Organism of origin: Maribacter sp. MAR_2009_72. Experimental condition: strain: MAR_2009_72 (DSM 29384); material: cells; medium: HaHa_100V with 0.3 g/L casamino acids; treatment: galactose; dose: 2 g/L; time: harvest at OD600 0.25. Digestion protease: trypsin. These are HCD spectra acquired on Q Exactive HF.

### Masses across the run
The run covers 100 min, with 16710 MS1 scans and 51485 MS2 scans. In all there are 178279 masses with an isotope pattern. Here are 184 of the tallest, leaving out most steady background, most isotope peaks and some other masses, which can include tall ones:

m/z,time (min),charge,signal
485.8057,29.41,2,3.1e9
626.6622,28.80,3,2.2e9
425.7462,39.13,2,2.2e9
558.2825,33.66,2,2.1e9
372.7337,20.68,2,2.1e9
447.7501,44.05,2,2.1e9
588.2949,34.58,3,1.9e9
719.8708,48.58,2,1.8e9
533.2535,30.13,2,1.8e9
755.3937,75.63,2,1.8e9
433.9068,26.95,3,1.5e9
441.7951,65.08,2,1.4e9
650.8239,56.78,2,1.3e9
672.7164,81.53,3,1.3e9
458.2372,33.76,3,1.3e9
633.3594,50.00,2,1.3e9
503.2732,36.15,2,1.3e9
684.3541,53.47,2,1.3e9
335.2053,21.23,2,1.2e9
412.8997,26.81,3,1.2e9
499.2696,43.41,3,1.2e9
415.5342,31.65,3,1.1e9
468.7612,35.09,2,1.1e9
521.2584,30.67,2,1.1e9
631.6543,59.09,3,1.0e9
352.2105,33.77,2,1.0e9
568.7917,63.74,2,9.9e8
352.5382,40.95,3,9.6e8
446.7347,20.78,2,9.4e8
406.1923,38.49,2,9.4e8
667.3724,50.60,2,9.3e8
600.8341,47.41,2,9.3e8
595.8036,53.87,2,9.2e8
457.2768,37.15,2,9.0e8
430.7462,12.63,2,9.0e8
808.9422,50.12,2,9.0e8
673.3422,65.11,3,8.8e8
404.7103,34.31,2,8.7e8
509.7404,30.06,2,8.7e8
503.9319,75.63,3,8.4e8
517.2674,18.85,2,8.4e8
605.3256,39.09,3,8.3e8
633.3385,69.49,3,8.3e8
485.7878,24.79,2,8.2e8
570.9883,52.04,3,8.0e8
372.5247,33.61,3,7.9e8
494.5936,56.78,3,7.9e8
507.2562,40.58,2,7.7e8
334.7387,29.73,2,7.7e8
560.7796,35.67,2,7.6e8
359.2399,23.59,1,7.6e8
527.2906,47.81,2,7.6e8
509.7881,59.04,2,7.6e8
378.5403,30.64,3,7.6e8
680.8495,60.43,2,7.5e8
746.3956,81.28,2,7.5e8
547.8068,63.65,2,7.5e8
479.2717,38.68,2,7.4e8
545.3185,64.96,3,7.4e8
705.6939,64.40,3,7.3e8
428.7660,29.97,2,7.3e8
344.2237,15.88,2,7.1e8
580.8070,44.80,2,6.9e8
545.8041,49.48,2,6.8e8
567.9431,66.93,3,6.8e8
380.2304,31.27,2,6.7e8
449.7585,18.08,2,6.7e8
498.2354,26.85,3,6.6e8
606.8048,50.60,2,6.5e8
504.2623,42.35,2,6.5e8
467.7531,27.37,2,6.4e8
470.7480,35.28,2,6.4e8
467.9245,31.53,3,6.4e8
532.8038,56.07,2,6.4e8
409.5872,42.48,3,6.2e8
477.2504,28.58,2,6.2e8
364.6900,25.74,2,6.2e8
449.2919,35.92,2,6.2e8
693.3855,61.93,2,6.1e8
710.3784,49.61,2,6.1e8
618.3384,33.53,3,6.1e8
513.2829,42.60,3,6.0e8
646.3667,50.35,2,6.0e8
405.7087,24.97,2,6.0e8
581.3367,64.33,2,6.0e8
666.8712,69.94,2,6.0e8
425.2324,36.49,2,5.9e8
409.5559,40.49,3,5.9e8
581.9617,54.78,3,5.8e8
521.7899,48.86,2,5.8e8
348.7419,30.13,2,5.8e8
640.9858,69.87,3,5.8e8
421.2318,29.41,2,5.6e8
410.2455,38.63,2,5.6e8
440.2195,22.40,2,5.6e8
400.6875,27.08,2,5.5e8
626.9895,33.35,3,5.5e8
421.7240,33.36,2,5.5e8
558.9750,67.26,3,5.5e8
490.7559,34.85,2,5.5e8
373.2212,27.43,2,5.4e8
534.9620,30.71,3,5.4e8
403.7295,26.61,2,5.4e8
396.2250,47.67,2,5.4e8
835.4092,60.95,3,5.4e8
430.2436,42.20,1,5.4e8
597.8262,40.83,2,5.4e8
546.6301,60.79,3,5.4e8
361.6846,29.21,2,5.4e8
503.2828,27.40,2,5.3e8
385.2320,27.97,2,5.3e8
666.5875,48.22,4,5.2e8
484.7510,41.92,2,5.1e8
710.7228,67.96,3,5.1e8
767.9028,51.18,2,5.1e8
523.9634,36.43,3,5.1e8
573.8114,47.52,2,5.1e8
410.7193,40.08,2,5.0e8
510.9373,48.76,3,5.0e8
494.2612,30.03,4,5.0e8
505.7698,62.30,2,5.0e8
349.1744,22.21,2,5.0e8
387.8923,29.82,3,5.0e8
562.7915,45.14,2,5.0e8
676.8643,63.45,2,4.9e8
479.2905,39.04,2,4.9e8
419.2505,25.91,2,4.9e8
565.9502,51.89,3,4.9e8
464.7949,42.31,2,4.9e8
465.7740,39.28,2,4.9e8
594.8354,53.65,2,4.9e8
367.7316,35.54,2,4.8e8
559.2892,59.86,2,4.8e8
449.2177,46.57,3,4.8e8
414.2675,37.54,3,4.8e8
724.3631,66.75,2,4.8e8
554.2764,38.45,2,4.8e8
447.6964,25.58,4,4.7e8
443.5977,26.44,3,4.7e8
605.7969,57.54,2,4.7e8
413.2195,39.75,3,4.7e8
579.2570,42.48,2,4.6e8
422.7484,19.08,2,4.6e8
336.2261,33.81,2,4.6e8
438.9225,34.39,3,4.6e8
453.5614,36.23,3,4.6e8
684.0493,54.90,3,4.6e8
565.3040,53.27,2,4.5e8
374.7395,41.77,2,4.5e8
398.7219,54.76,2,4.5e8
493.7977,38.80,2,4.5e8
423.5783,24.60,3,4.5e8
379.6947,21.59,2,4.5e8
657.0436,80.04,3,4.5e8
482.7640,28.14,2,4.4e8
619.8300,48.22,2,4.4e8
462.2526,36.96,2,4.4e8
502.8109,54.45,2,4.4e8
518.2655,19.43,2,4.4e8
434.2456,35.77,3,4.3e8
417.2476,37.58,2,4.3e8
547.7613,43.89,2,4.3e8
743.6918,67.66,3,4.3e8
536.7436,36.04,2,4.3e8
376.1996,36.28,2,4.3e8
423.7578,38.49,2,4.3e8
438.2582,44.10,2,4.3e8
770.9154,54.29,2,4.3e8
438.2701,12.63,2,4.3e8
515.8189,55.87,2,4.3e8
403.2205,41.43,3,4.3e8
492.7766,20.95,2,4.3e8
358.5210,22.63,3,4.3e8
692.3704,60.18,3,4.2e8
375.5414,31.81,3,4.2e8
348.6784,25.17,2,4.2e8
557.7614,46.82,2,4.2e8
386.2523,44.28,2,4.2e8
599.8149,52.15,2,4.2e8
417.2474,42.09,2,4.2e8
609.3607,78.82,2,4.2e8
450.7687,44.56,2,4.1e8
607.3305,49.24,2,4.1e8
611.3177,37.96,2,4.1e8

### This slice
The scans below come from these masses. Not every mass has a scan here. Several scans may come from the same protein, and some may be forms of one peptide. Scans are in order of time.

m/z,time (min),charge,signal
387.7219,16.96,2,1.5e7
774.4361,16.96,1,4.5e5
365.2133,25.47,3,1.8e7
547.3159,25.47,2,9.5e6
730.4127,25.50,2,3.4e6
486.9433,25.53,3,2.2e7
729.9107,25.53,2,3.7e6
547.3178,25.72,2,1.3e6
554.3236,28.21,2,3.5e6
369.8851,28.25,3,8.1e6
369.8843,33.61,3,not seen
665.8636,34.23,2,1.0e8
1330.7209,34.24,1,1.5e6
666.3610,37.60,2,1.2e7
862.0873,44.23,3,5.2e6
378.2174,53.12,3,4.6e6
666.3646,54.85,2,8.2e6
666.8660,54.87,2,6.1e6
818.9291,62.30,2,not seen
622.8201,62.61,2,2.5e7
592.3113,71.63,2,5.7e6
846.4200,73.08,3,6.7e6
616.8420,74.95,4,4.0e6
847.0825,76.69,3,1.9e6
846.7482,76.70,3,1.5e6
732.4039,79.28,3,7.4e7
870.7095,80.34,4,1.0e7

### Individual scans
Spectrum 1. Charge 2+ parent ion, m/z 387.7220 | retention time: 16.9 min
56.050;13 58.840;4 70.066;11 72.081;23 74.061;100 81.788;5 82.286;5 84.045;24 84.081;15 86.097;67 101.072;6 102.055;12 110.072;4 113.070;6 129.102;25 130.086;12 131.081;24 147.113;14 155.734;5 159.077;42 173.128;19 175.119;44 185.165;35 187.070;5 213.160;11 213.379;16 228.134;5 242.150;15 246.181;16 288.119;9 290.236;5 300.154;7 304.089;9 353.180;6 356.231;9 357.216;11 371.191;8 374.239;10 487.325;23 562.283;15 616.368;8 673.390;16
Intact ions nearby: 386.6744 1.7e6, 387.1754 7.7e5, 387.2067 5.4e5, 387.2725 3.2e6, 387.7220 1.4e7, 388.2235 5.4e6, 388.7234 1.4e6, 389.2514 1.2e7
Suggested sequence: TGEIQVK 0.99
Source protein: DUF1573 domain-containing protein (SAMN05192540_0247, A0A1H4JBA1, Maribacter dokdonensis)
Interpreted peaks:
immonium V	72.081
a1	74.061
immonium E-H2O	84.045
immonium K-NH3	84.081
immonium L/I	86.097
immonium Q	101.072
immonium E	102.055
y1-H2O	129.102
y1-NH3	130.086
a2	131.081
y1	147.113
b2	159.077
internal GE	187.070
internal QV	228.134
internal IQ	242.150
y2	246.181
b3	288.119
internal GEI	300.154
internal EIQ-H2O	353.180
y3-H2O	356.231
y3-NH3	357.216
internal EIQ	371.191
y3	374.239
y4	487.325
y5	616.368
y6	673.390

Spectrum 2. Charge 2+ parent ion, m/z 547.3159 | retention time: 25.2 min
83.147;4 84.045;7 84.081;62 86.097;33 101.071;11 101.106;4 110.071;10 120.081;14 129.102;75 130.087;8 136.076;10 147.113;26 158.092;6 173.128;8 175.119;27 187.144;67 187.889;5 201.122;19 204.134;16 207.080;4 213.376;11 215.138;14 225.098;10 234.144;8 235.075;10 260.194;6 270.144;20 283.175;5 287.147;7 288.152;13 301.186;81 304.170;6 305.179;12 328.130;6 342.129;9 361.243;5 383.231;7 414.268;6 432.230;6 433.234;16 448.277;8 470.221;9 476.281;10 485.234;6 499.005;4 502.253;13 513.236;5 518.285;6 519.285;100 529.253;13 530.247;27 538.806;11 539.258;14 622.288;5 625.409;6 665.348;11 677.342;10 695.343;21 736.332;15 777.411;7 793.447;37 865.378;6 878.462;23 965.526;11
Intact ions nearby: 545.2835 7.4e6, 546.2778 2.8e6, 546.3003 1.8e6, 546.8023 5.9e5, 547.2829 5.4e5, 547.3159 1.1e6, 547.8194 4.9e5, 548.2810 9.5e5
Suggested sequence: KPEDPILPGK 0.99
Source protein: DUF1573 domain-containing protein (SAMN05192540_0247, A0A1H4JBA1, Maribacter dokdonensis)
Interpreted peaks:
immonium E-H2O	84.045
immonium K-NH3	84.081
immonium L/I	86.097
a1	101.106
y1-H2O	129.102
y1-NH3	130.087
y1	147.113
y2	204.134
y3-H2O	283.175
y3	301.186
internal PED	342.129
y4	414.268
b4	470.221
precursor-NH3++	538.806
internal PEDPIL	665.348
b7	793.447
y9	965.526

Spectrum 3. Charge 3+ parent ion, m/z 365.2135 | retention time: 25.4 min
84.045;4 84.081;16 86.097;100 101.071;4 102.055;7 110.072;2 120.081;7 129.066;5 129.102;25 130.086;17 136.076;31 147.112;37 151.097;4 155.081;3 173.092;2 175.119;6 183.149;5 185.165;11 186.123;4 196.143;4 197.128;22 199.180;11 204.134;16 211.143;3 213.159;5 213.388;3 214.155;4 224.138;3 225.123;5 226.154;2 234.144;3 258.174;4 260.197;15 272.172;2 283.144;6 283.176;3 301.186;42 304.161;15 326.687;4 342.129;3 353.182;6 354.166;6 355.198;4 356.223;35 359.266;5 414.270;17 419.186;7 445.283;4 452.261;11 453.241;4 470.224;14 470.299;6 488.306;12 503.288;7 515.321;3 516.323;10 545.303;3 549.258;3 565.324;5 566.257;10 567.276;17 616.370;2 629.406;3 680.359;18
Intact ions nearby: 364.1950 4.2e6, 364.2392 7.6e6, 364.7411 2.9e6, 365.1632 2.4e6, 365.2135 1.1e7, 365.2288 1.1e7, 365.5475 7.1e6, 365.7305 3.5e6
Same neutral mass as scan 2, in a different charge state and at about the same time. Shared peaks include scan 2's b4, y1, y2, y3 and y4.
Suggested sequence: KPEDPILPGK 0.99
Source protein: DUF1573 domain-containing protein (SAMN05192540_0247, A0A1H4JBA1, Maribacter dokdonensis)
Interpreted peaks:
immonium E-H2O	84.045
immonium K-NH3	84.081
immonium L/I	86.097
immonium E	102.055
y1-H2O	129.102
y1-NH3	130.086
y1	147.112
y3++	151.097
internal PG	155.081
internal PI-CO	183.149
y2-H2O	186.123
y2	204.134
internal PI	211.143
b2	226.154
y3-H2O	283.176
y3	301.186
internal PED	342.129
b3	355.198
y4	414.270
b4	470.224
b5	567.276
b6	680.359

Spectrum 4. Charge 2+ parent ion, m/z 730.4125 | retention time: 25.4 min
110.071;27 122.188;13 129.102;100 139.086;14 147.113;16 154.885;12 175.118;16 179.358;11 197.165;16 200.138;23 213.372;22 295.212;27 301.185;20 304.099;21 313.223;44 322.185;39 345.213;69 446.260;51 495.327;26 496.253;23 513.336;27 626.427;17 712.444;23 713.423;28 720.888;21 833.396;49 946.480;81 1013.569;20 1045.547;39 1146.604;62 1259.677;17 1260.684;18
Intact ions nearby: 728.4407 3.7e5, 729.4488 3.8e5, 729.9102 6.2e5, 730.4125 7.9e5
Suggested sequence: KAITVISNADTPTK with an M+1 precursor 0.99
Source protein: DUF1573 domain-containing protein (SAMN05192540_0247, A0A1H4JBA1, Maribacter dokdonensis)
Interpreted peaks:
y1-H2O	129.102
y1	147.113
b2	200.138
b3-H2O	295.212
b3	313.223
y3	345.213
y4	446.260
b5-H2O	495.327
b5	513.336
b6	626.427
y8	833.396
y9	946.480
b10	1013.569
y10	1045.547
y11	1146.604
y12	1259.677
y12 13C	1260.684

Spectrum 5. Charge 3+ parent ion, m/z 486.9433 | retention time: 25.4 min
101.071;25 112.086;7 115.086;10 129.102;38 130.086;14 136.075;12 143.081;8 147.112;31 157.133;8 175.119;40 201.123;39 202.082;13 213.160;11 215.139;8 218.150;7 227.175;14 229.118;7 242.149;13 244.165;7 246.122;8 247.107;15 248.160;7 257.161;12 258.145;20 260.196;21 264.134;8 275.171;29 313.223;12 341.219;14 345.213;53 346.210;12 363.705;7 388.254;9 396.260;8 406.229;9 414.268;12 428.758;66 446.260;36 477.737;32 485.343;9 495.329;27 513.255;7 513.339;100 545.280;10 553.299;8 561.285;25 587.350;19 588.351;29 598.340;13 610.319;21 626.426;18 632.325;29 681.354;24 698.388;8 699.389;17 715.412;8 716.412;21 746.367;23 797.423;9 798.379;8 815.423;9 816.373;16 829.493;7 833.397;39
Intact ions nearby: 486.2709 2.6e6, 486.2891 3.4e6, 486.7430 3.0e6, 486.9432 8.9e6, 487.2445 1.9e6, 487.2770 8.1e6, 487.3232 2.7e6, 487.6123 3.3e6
Suggested sequence: KAITVISNADTPTK 0.99
Source protein: DUF1573 domain-containing protein (SAMN05192540_0247, A0A1H4JBA1, Maribacter dokdonensis)
Interpreted peaks:
y1-H2O	129.102
y1-NH3	130.086
y1	147.112
y2	248.160
b3	313.223
y3	345.213
b4-H2O	396.260
b4	414.268
y4	446.260
a5	485.343
b5-H2O	495.329
b5	513.339
y5	561.285
b6	626.426
y6	632.325
y7	746.367
y8-NH3	816.373
y8	833.397
Further peaks fit a co-eluting peptide: AAIQGAIAGAK, 2+, precursor 485.79. Ions: b2 143.081, y2 218.150, y3 275.171, y4 346.210, y7 587.350, y8 715.412

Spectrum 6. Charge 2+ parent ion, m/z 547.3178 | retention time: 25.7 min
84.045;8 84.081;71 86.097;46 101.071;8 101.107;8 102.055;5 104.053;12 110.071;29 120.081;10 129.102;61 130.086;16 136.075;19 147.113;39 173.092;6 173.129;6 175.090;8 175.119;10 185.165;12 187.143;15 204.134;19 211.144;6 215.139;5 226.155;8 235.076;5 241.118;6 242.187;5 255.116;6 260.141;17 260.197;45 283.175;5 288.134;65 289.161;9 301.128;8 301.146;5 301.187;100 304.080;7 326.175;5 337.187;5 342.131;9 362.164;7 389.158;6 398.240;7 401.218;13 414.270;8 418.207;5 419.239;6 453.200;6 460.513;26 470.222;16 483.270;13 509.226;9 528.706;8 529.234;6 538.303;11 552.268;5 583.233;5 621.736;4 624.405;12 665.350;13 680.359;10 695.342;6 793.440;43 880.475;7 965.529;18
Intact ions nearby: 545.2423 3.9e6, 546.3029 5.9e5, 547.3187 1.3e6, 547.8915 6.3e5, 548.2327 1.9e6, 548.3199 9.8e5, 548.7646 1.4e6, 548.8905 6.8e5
Same neutral mass as scan 3, at another charge and at about the same time. The peaks in common include that scan's b2, b4, b6, y1, y2, y3 and y4.
Suggested sequence: KPEDPILPGK 0.99
Source protein: DUF1573 domain-containing protein (SAMN05192540_0247, A0A1H4JBA1, Maribacter dokdonensis)
Interpreted peaks:
immonium E-H2O	84.045
immonium K-NH3	84.081
immonium L/I	86.097
a1	101.107
immonium E	102.055
y1-H2O	129.102
y1-NH3	130.086
y1	147.113
y2	204.134
b2	226.155
y3-H2O	283.175
y3	301.187
b3-H2O	337.187
internal PED	342.131
y4	414.270
b4-NH3	453.200
b4	470.222
y9++	483.270
precursor-H2O++	538.303
internal PEDPI	552.268
y6	624.405
internal PEDPIL	665.350
b6	680.359
b7	793.440
y9	965.529

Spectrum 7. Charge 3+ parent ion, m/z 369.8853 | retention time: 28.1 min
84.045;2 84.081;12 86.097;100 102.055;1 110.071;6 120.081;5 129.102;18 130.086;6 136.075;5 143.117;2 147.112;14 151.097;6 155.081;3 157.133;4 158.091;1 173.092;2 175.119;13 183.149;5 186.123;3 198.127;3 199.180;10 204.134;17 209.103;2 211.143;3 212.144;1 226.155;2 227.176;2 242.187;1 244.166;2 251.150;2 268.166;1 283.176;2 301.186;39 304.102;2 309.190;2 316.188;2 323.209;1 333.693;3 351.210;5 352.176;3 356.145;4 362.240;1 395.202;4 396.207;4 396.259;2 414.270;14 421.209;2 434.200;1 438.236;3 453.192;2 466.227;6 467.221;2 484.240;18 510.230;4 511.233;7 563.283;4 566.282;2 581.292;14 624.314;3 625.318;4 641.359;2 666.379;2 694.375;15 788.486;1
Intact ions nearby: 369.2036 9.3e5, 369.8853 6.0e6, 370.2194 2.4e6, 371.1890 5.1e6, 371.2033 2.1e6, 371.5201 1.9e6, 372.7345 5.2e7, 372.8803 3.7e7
Against scan 6, this peptide measures about 14.01 Da heavier. Recurring here: scan 6's b2, y1, y2, y3 and y4. Shifted by that mass: scan 6's b4 to 484.240, b6 to 694.375.
Suggested sequence: KPE[Methyl]DPILPGK 0.75; alternatively KPED[Methyl]PILPGK 0.10
Same sequence; the site is what is uncertain.
Source protein: DUF1573 domain-containing protein (SAMN05192540_0247, A0A1H4JBA1, Maribacter dokdonensis)
Interpreted peaks for the leading candidate:
immonium K-NH3	84.081
immonium L/I	86.097
y1-H2O	129.102
y1-NH3	130.086
y1	147.112
y3++	151.097
internal PG	155.081
internal PI-CO	183.149
y2-H2O	186.123
internal IL-CO	199.180
y2	204.134
internal PI	211.143
b2	226.155
internal IL	227.176
internal LPG	268.166
y3-H2O	283.176
y3	301.186
internal PE[Methyl]D	356.145
y4-H2O	396.259
y4	414.270
b4-H2O	466.227
b4	484.240
b5-H2O	563.283
internal PE[Methyl]DPI	566.282
b5	581.292
a6	666.379
b6	694.375

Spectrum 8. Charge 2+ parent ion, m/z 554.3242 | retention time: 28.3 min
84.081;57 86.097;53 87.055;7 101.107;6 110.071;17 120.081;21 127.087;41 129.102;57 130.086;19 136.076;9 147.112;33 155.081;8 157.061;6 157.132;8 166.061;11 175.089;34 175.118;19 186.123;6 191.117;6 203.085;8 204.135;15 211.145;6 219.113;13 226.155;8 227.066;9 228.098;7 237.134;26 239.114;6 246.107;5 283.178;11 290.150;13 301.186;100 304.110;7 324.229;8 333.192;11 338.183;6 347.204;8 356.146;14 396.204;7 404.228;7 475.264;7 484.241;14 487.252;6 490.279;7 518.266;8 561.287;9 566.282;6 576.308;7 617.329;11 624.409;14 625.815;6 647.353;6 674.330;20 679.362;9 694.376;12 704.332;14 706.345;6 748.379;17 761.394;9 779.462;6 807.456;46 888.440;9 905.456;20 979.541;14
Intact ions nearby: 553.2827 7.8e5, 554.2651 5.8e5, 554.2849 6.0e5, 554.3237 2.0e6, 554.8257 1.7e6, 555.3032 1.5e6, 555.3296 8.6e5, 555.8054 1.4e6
Against scan 6, the neutral mass is about 14.01 Da heavier. The peaks in common include that scan's b2, y1, y2, y3 and y6. Shifted by that mass, divided by the ion's charge: that scan's b4 to 484.241, b6 to 694.376, b7 to 807.456, y9 to 979.541, y9++ to 490.279.
Suggested sequence: KPE[Methyl]DPILPGK 0.75; alternatively KPED[Methyl]PILPGK 0.15
Same sequence; the site is what is uncertain.
Source protein: DUF1573 domain-containing protein (SAMN05192540_0247, A0A1H4JBA1, Maribacter dokdonensis)
Interpreted peaks for the leading candidate:
immonium K-NH3	84.081
immonium L/I	86.097
a1	101.107
y1-H2O	129.102
y1-NH3	130.086
y1	147.112
y2-H2O	186.123
y2	204.135
b2	226.155
y3-H2O	283.178
y3	301.186
internal PIL	324.229
internal PE[Methyl]D	356.146
b7++	404.228
b4	484.241
y9++	490.279
internal PE[Methyl]DPI	566.282
y6	624.409
internal PE[Methyl]DPIL	679.362
b6	694.376
a7	779.462
b7	807.456
y9	979.541

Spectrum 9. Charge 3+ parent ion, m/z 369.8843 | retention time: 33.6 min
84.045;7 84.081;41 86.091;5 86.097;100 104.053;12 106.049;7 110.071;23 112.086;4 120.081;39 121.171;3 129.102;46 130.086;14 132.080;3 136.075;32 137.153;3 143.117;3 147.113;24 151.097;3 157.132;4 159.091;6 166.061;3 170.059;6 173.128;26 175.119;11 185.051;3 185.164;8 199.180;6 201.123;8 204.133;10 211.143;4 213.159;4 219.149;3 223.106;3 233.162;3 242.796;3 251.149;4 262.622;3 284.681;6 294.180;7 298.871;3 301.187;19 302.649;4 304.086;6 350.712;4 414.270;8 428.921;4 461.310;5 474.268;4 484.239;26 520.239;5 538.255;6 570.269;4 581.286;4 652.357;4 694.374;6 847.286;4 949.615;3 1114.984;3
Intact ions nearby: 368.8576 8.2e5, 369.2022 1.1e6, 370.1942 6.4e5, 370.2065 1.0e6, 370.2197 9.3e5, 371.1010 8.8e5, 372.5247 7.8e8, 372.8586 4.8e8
Against scan 6, this peptide measures about 14.01 Da heavier. Shared peaks include scan 6's y1, y2, y3 and y4. Moved by the same mass: scan 6's b4 to 484.239, b6 to 694.374.
Suggested sequence: KPE[Methyl]DPILPGK 0.70; alternatively KPED[Methyl]PILPGK 0.15
Same sequence; the site is what is uncertain.
Source protein: DUF1573 domain-containing protein (SAMN05192540_0247, A0A1H4JBA1, Maribacter dokdonensis)
Interpreted peaks for the leading candidate:
immonium K-NH3	84.081
immonium L/I	86.097
y1-H2O	129.102
y1-NH3	130.086
y1	147.113
y3++	151.097
y2	204.133
y3	301.187
y4	414.270
b4	484.239
b5	581.286
b6	694.374

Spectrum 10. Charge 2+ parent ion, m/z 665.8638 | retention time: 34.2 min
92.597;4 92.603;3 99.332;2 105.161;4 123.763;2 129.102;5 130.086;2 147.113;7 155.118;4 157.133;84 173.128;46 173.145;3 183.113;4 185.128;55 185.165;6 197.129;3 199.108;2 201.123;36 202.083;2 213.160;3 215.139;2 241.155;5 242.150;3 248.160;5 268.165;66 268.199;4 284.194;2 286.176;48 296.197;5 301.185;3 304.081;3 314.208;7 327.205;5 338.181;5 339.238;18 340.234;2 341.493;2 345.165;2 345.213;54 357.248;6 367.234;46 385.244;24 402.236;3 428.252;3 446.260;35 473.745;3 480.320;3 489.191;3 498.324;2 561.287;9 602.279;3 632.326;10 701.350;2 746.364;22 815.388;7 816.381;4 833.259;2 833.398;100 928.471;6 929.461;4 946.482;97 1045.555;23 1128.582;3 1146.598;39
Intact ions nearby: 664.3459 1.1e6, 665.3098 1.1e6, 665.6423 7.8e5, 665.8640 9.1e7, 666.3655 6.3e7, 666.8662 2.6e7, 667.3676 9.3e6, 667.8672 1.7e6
Compared with scan 5, this peptide measures about 128.10 Da lighter. Recurring here: scan 5's y1, y2, y3, y4, y5, y6, y7 and y8. Moved by the same mass: that scan's b3 to 185.128 (b2 here), b4 to 286.176 (b3 here), b5 to 385.244 (b4 here), b6 to 498.324 (b5 here).
Suggested sequence: AITVISNADTPTK 0.99
Source protein: DUF1573 domain-containing protein (SAMN05192540_0247, A0A1H4JBA1, Maribacter dokdonensis)
Interpreted peaks:
y1-H2O	129.102
y1-NH3	130.086
y1	147.113
a2	157.133
internal TV-CO	173.128
internal TV-H2O	183.113
b2	185.128
internal VI-CO	185.165
internal IT-H2O	197.129
internal TP	199.108
internal TV	201.123
internal SN	202.083
internal VI	213.160
internal IT	215.139
y2	248.160
b3-H2O	268.165
b3	286.176
internal ITV-H2O	296.197
internal ITV	314.208
y3-H2O	327.205
y3	345.213
a4	357.248
b4-H2O	367.234
b4	385.244
y4-H2O	428.252
y4	446.260
y9++	473.745
b5-H2O	480.320
b5	498.324
y5	561.287
y6	632.326
y7	746.364
y8-H2O	815.388
y8	833.398
y9-H2O	928.471
y9-NH3	929.461
y9	946.482
y10	1045.555
y11-H2O	1128.582
y11	1146.598

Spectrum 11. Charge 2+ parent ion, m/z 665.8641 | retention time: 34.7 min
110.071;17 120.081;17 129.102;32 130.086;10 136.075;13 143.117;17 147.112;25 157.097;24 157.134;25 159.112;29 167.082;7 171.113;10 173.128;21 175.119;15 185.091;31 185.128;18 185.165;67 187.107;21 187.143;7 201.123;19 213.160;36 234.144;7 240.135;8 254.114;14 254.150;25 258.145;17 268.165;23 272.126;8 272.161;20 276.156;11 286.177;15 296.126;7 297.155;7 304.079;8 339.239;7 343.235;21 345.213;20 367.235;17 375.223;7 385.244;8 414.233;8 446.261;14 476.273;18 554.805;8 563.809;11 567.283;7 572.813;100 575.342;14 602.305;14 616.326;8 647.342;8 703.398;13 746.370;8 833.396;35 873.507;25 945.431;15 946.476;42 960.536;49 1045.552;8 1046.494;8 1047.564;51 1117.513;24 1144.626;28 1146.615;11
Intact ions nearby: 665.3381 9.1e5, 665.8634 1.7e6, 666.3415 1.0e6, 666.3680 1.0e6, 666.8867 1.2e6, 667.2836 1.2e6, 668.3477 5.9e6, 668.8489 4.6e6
Same precursor as scan 10. Recurring here: scan 10's y1, y3, y4, y7, y8, y9, y10 and y11.
Suggested sequence: AITVISNADTPTK 0.99
Source protein: DUF1573 domain-containing protein (SAMN05192540_0247, A0A1H4JBA1, Maribacter dokdonensis)
Interpreted peaks:
y1-H2O	129.102
y1-NH3	130.086
y1	147.112
a2	157.134
b2	185.128
b3-H2O	268.165
b3	286.177
y3	345.213
b4-H2O	367.235
b4	385.244
internal VISN	414.233
y4	446.261
y7	746.370
y8	833.396
y9	946.476
y10	1045.552
y11	1146.615
Further peaks fit a co-eluting peptide: VSPSSGLQVTVEK, 2+, precursor 665.86. Ions: b2 187.107, y2 276.156, y3 375.223, y4 476.273, y5 575.342, y6 703.398, y8 873.507, y9 960.536, y10 1047.564, y11 1144.626

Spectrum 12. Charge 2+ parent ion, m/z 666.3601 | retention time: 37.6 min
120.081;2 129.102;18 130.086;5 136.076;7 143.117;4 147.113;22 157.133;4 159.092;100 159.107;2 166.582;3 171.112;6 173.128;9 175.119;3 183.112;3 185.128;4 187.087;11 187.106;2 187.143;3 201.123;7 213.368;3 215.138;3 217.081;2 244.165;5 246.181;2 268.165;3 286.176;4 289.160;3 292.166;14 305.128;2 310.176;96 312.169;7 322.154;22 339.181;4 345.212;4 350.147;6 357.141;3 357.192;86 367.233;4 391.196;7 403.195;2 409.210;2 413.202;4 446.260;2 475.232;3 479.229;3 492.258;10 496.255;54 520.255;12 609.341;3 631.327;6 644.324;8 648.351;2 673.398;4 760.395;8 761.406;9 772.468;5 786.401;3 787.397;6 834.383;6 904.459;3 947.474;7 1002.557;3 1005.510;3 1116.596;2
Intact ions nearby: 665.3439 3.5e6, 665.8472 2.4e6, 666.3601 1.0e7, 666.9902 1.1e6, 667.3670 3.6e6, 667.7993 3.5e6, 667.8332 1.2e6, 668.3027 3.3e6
Compared with scan 11, the neutral mass is about 0.99 Da heavier. Shared peaks include scan 11's b2, b3, y1, y3 and y4. Moved by the same mass: scan 11's y8 to 834.383, y9 to 947.474.
Suggested sequence: AITVISN[Deamidated]ADTPTK 0.70
Source protein: DUF1573 domain-containing protein (SAMN05192540_0247, A0A1H4JBA1, Maribacter dokdonensis), if the peptide is right
Interpreted peaks:
y1-H2O	129.102
y1-NH3	130.086
y1	147.113
a2	157.133
b2	185.128
b3-H2O	268.165
b3	286.176
y3	345.212
b4-H2O	367.233
y4	446.260
y8	834.383
y9	947.474

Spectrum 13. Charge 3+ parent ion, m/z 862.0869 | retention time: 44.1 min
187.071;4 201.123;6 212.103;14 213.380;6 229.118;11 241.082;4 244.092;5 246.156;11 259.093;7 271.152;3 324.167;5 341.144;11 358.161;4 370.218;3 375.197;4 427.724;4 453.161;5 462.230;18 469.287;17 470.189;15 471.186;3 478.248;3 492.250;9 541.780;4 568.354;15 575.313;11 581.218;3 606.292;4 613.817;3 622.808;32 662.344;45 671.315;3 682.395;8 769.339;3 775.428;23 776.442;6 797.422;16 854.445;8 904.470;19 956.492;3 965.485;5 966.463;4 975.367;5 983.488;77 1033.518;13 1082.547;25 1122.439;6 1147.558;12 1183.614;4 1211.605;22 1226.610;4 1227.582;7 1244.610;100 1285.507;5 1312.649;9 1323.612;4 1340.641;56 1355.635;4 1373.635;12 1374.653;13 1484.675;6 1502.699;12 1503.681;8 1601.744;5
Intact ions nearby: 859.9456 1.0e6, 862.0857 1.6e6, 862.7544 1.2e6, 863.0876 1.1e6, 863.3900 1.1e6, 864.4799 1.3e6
Suggested sequence: NRVVVNDGEVEEPNEEISLSEAR 0.99
Interpreted peaks:
internal GE	187.071
internal IS	201.123
internal PN	212.103
internal EV	229.118
internal EE-H2O	241.082
internal NE	244.092
y2	246.156
internal EE	259.093
b2	271.152
internal EPN	341.144
internal EVE	358.161
b3	370.218
y3	375.197
b8++	427.724
y4	462.230
b4	469.287
internal EEPN	470.189
b9++	492.250
b10++	541.780
b5	568.354
y5	575.313
y11++	622.808
y6	662.344
b6	682.395
y7	775.428
b7	797.422
b8	854.445
y8	904.470
b9-H2O	965.485
b9-NH3	966.463
b9	983.488
y9	1033.518
b10	1082.547
y10	1147.558
b11	1211.605
y11-H2O	1226.610
y11-NH3	1227.582
y11	1244.610
a12	1312.649
b12-NH3	1323.612
b12	1340.641
y12-H2O	1355.635
y12	1373.635
y13-H2O	1484.675
y13	1502.699
y14	1601.744

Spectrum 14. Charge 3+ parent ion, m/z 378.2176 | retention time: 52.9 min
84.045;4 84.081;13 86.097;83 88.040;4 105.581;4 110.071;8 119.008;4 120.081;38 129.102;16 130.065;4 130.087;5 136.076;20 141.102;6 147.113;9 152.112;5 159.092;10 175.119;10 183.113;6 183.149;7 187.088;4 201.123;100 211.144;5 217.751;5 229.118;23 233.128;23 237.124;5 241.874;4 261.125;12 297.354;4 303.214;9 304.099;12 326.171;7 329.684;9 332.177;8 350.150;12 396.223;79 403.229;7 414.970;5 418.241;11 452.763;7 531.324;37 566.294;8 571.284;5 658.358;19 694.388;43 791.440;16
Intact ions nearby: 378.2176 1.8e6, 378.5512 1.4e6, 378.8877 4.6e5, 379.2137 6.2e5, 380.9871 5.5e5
Suggested sequence: DLLPYLDRK 0.99
Source protein: Gliding motility-associated protein GldE (SAMN05192545_3718, A0ABY0UZA1, Maribacter dokdonensis)
Interpreted peaks:
immonium K-NH3	84.081
immonium L/I	86.097
a1	88.040
y1-H2O	129.102
y1-NH3	130.087
immonium Y	136.076
y1	147.113
y2++	152.112
internal LP-CO	183.149
a2	201.123
internal LP	211.144
b2	229.118
internal PY-CO	233.128
internal PY	261.125
y2	303.214
y6++	396.223
y3	418.241
y7++	452.763
y4	531.324
y5	694.388
y6	791.440

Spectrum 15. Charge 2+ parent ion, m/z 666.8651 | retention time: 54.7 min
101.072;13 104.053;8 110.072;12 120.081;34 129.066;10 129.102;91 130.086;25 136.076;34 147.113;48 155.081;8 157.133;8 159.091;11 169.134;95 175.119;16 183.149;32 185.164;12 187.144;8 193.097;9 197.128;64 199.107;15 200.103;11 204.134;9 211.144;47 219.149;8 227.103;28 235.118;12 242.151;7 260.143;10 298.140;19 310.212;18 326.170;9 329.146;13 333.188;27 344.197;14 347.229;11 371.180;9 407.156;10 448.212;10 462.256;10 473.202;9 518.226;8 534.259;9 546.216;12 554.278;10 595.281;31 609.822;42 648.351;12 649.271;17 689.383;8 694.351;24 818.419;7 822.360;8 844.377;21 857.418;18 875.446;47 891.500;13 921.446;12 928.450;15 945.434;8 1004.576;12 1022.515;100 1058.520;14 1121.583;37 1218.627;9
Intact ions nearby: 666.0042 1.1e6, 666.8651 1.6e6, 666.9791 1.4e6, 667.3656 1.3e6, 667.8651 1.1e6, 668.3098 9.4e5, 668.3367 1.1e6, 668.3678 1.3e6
Suggested sequence: IPVFGENIDTVK with an M+1 precursor 0.99
Source protein: Gliding motility-associated protein GldE (SAMN05192545_3718, A0ABY0UZA1, Maribacter dokdonensis)
Interpreted peaks:
immonium F	120.081
y1-H2O	129.102
y1-NH3	130.086
y1	147.113
a2	183.149
b2	211.144
b3	310.212
internal PVF	344.197
y3	347.229
y4	462.256
y11++	609.822
y6	689.383
y7	818.419
y8	875.446
y9	1022.515
y10	1121.583
y11	1218.627

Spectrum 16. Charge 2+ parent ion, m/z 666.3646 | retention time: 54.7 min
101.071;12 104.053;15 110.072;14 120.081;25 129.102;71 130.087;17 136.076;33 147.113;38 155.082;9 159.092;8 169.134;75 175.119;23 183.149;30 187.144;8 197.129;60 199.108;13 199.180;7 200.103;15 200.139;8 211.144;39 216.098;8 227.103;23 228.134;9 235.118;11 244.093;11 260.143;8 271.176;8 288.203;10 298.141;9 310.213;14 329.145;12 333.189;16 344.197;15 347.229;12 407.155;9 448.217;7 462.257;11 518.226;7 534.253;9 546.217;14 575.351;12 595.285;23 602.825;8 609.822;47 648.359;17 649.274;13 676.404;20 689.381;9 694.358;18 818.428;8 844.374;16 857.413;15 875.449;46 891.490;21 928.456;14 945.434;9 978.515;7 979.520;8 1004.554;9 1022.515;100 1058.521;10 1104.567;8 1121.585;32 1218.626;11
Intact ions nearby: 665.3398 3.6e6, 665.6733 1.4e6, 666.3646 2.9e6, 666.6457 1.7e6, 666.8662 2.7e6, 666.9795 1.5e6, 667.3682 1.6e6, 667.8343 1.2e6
Suggested sequence: IPVFGENIDTVK 0.99
Source protein: Gliding motility-associated protein GldE (SAMN05192545_3718, A0ABY0UZA1, Maribacter dokdonensis)
Interpreted peaks:
immonium F	120.081
y1-H2O	129.102
y1-NH3	130.087
y1	147.113
a2	183.149
b2	211.144
b3	310.213
internal PVF	344.197
y3	347.229
y4	462.257
y11++	609.822
y6	689.381
y7	818.428
y8	875.449
y9	1022.515
y10-NH3	1104.567
y10	1121.585
y11	1218.626

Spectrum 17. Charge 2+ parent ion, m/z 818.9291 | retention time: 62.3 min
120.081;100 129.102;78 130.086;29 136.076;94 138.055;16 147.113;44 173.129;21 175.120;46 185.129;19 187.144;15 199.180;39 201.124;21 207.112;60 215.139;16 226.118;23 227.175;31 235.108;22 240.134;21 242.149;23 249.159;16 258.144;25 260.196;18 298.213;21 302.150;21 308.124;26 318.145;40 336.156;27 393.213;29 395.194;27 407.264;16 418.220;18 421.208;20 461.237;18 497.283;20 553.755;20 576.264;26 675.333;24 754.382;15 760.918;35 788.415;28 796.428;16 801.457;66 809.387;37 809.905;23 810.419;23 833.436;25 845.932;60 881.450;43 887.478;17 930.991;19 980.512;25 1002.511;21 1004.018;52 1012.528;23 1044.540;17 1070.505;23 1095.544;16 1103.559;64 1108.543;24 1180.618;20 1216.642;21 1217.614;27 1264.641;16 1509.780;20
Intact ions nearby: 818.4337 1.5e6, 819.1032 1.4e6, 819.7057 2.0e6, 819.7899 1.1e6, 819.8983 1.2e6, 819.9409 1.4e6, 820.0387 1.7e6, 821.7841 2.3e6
Suggested sequence: ISGYITDVLVDEGQK 0.99
Interpreted peaks:
y1-H2O	129.102
y1-NH3	130.086
immonium Y	136.076
y1	147.113
a2	173.129
b2	201.124
b3-H2O	240.134
b3	258.144
internal SGY	308.124
a4	393.213
b4	421.208
y4	461.237
y5	576.264
y6	675.333
y7	788.415
precursor-NH3++	810.419
y8	887.478
y9	1002.511
y10	1103.559
y11	1216.642

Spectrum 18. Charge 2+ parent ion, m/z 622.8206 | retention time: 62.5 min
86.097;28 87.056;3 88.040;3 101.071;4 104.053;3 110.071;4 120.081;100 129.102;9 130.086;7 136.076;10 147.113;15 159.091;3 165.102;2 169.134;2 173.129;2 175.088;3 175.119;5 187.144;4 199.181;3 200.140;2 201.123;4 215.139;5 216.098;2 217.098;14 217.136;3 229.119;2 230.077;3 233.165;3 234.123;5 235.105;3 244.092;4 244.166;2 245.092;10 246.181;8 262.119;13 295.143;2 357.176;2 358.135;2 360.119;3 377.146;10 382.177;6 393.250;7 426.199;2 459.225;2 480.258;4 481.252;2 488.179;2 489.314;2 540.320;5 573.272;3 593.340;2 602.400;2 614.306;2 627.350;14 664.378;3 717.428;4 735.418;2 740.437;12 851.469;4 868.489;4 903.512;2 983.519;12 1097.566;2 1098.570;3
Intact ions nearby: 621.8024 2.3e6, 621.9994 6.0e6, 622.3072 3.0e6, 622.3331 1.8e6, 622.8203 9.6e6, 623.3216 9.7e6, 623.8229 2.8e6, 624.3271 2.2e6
Suggested sequence: FNDQLSFFVK 0.99
Interpreted peaks:
immonium L/I	86.097
immonium N	87.056
immonium D	88.040
immonium Q	101.071
immonium F	120.081
y1-H2O	129.102
y1-NH3	130.086
y1	147.113
internal LS-CO	173.129
internal LS	201.123
internal DQ-CO	216.098
internal ND	230.077
a2	234.123
internal DQ	244.092
b2-NH3	245.092
y2	246.181
b2	262.119
internal FF	295.143
internal DQL	357.176
internal NDQ	358.135
b3-NH3	360.119
b3	377.146
internal SFF	382.177
y3	393.250
b4-NH3	488.179
y4	540.320
precursor-NH3++	614.306
y5	627.350
y6	740.437
y7-NH3	851.469
y7	868.489
y8	983.519
y9	1097.566
y9 13C	1098.570

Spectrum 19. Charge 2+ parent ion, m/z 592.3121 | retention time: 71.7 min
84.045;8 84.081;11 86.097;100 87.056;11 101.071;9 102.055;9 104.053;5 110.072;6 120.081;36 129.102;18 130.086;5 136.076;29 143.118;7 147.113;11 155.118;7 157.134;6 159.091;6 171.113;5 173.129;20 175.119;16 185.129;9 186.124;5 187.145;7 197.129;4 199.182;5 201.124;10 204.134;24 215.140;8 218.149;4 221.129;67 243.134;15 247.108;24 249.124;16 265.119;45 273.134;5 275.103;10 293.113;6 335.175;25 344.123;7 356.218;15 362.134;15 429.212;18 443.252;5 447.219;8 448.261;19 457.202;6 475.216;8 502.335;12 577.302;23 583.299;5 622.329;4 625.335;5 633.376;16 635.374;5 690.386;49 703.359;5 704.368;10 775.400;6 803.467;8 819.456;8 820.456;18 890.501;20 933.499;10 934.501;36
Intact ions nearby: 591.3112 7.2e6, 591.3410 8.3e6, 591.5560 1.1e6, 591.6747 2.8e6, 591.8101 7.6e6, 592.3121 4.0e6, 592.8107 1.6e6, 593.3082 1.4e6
Suggested sequence: TFNWMTLIR with an M+2 precursor 0.85
Source protein: Gliding motility-associated protein GldE (SAMN05192545_3718, A0ABY0UZA1, Maribacter dokdonensis)
Interpreted peaks:
immonium L/I	86.097
immonium N	87.056
immonium M	104.053
immonium F	120.081
immonium W	159.091
y1	175.119
a2	221.129
b2	249.124
a3	335.175
y4	502.335
y5	633.376
y6	819.456
y6 13C	820.456
y7	933.499
y7 13C	934.501

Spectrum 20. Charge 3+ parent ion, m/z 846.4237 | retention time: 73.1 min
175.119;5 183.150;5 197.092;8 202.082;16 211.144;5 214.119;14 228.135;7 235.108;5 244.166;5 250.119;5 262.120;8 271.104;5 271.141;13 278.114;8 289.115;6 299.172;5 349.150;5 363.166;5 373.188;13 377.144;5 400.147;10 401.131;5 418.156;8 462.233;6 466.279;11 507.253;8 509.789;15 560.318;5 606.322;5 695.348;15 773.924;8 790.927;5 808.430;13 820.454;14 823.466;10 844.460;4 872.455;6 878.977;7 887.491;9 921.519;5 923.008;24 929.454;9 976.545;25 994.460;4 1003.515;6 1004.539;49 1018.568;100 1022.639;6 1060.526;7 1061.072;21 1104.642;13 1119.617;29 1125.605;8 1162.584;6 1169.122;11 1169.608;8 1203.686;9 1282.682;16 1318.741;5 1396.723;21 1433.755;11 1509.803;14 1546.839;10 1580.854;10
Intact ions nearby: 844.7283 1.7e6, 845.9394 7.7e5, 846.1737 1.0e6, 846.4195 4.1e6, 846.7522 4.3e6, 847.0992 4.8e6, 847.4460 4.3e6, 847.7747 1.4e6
Suggested sequence: VNGFDFNYALNYTPLINDKYR 0.99
Interpreted peaks:
y1	175.119
internal PL-CO	183.150
b2-NH3	197.092
internal PL	211.144
b2	214.119
internal LN	228.135
internal YA	235.108
internal NY-CO	250.119
internal FN	262.120
b3	271.141
internal NY	278.114
internal ALN	299.172
internal NYA	349.150
internal DFN	377.144
internal NYAL	462.233
y3	466.279
y8++	509.789
y9++	560.318
y5	695.348
y13++	790.927
y6	808.430
y14++	872.455
y7	921.519
y8	1018.568
y17++	1060.526
y9	1119.617
y19++	1162.584
y10	1282.682
y11	1396.723
y12	1509.803
y13	1580.854

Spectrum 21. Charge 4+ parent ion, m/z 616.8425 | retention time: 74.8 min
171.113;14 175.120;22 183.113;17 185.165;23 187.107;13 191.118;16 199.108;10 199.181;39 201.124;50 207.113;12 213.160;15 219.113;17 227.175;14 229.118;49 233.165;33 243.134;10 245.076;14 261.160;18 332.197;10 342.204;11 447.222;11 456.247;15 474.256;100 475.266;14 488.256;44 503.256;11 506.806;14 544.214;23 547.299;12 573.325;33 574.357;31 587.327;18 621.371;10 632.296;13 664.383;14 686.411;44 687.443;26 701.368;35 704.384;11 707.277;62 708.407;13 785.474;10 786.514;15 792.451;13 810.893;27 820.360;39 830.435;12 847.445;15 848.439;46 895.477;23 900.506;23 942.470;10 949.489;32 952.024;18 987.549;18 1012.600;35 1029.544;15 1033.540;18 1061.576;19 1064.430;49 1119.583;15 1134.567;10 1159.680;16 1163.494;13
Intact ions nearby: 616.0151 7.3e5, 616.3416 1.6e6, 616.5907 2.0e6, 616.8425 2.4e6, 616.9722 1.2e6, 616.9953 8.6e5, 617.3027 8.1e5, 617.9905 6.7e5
Suggested sequence: IDIFALNEQMKFPEVLGEIKK with an M+2 precursor 0.99
Source protein: Gliding motility-associated protein GldE (SAMN05192545_3718, A0ABY0UZA1, Maribacter dokdonensis)
Interpreted peaks:
a2	201.124
b2	229.118
internal IFA	332.197
b3	342.204
internal DIFA	447.222
y9++	506.806
y5	574.357
y6	687.443
y7	786.514
y15++	895.477
y16++	952.024
y17++	987.549
y9	1012.600
y10	1159.680

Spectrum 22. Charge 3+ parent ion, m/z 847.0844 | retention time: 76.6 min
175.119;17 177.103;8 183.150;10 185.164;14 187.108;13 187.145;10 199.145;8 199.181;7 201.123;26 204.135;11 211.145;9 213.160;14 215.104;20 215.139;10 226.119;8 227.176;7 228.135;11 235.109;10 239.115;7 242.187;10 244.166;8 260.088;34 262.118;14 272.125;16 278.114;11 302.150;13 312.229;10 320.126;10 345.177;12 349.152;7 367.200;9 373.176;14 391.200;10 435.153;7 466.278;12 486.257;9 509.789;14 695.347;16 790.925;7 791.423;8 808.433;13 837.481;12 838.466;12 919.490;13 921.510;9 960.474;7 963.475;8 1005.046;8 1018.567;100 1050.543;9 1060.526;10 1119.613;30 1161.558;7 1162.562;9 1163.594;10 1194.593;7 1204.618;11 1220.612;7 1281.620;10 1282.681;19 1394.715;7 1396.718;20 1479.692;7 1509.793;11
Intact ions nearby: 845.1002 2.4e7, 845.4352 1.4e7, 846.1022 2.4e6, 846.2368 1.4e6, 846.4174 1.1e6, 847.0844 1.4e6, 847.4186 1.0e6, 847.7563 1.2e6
Suggested sequence: VN[Deamidated]GFDFNYALNYTPLINDKYR with an M+1 precursor 0.90
Interpreted peaks:
y1	175.119
internal PL-CO	183.150
a2	187.108
internal LI-CO	199.181
internal PL	211.145
b2	215.104
internal LI	227.176
internal LN	228.135
internal YA	235.109
internal FN	262.118
b3	272.125
internal NY	278.114
internal N[Deamidated]GF	320.126
internal NYA	349.152
internal LNY	391.200
internal N[Deamidated]GFD	435.153
y3	466.278
y8++	509.789
y5	695.347
y13++	790.925
y13++ 13C	791.423
y6	808.433
y7	921.510
y8	1018.567
y17++	1060.526
y9	1119.613
y19++	1162.562
y10	1282.681
y11	1396.718
y12	1509.793

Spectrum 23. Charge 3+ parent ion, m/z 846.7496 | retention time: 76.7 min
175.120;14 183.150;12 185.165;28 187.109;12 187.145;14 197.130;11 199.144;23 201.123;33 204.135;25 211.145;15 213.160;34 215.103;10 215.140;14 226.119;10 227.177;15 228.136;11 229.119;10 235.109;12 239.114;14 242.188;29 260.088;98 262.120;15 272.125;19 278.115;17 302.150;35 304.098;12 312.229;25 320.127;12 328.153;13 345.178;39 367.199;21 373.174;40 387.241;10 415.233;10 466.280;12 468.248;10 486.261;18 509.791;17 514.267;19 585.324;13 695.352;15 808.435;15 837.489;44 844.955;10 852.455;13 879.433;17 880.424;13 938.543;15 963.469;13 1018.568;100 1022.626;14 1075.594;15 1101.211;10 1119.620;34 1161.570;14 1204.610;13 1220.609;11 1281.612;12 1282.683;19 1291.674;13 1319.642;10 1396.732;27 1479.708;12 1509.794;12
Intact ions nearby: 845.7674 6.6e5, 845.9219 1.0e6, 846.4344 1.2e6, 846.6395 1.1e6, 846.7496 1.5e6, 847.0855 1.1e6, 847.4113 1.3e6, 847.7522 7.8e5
Compared with scan 20, the neutral mass is about 0.98 Da heavier. Shared peaks include scan 20's y5, y6, y8, y8++, y9, y10, y11 and y12. Moved by the same mass: that scan's b2 to 215.103, b3 to 272.125.
Suggested sequence: VN[Deamidated]GFDFNYALNYTPLINDKYR 0.98
Interpreted peaks:
y1	175.120
a2	187.109
b2	215.103
b3	272.125
internal N[Deamidated]GF	320.127
y3	466.280
y8++	509.791
y5	695.352
y6	808.435
y8	1018.568
y9	1119.620
y10	1282.683
y11	1396.732
y12	1509.794

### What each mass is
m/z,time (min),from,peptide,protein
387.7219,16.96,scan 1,TGEIQVK,DUF1573 domain-containing protein (A0A1H4JBA1)
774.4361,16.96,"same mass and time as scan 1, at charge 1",TGEIQVK,DUF1573 domain-containing protein (A0A1H4JBA1)
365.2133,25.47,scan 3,KPEDPILPGK,DUF1573 domain-containing protein (A0A1H4JBA1)
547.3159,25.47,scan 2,KPEDPILPGK,DUF1573 domain-containing protein (A0A1H4JBA1)
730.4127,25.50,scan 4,KAITVISNADTPTK with an M+1 precursor,DUF1573 domain-containing protein (A0A1H4JBA1)
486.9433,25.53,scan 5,KAITVISNADTPTK,DUF1573 domain-containing protein (A0A1H4JBA1)
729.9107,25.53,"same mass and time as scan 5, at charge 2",KAITVISNADTPTK,DUF1573 domain-containing protein (A0A1H4JBA1)
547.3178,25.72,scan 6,KPEDPILPGK,DUF1573 domain-containing protein (A0A1H4JBA1)
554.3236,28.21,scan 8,KPE[Methyl]DPILPGK (site uncertain),DUF1573 domain-containing protein (A0A1H4JBA1)
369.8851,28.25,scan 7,KPE[Methyl]DPILPGK (site uncertain),DUF1573 domain-containing protein (A0A1H4JBA1)
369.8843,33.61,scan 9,KPE[Methyl]DPILPGK (site uncertain),DUF1573 domain-containing protein (A0A1H4JBA1)
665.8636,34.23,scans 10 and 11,AITVISNADTPTK,DUF1573 domain-containing protein (A0A1H4JBA1)
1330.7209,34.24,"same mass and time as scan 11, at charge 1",AITVISNADTPTK,DUF1573 domain-containing protein (A0A1H4JBA1)
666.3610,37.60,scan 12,AITVISN[Deamidated]ADTPTK (uncertain),"DUF1573 domain-containing protein (A0A1H4JBA1), if the peptide is right"
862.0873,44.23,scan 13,NRVVVNDGEVEEPNEEISLSEAR,-
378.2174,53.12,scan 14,DLLPYLDRK,Gliding motility-associated protein GldE (A0ABY0UZA1)
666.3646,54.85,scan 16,IPVFGENIDTVK,Gliding motility-associated protein GldE (A0ABY0UZA1)
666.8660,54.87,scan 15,IPVFGENIDTVK with an M+1 precursor,Gliding motility-associated protein GldE (A0ABY0UZA1)
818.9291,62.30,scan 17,ISGYITDVLVDEGQK,-
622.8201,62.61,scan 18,FNDQLSFFVK,-
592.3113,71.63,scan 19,TFNWMTLIR with an M+2 precursor,Gliding motility-associated protein GldE (A0ABY0UZA1)
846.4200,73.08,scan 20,VNGFDFNYALNYTPLINDKYR,-
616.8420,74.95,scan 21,IDIFALNEQMKFPEVLGEIKK with an M+2 precursor,Gliding motility-associated protein GldE (A0ABY0UZA1)
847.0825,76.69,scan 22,VN[Deamidated]GFDFNYALNYTPLINDKYR with an M+1 precursor,-
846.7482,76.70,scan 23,VN[Deamidated]GFDFNYALNYTPLINDKYR,-
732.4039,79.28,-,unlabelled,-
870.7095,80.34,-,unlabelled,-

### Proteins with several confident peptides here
- Scans 1, 2, 3, 4, 5, 6, 7, 8, 9, 10 and 11: 4 peptides of DUF1573 domain-containing protein (SAMN05192540_0247, A0A1H4JBA1, Maribacter dokdonensis). These scans cover residues 74-90 and 101-114 of its 129 residues. Scan 12 may belong here too.
- Scans 14, 15, 16, 19 and 21: 4 peptides of Gliding motility-associated protein GldE (SAMN05192545_3718, A0ABY0UZA1, Maribacter dokdonensis). These scans cover residues 231-251, 257-268 and 275-292 of its 442 residues.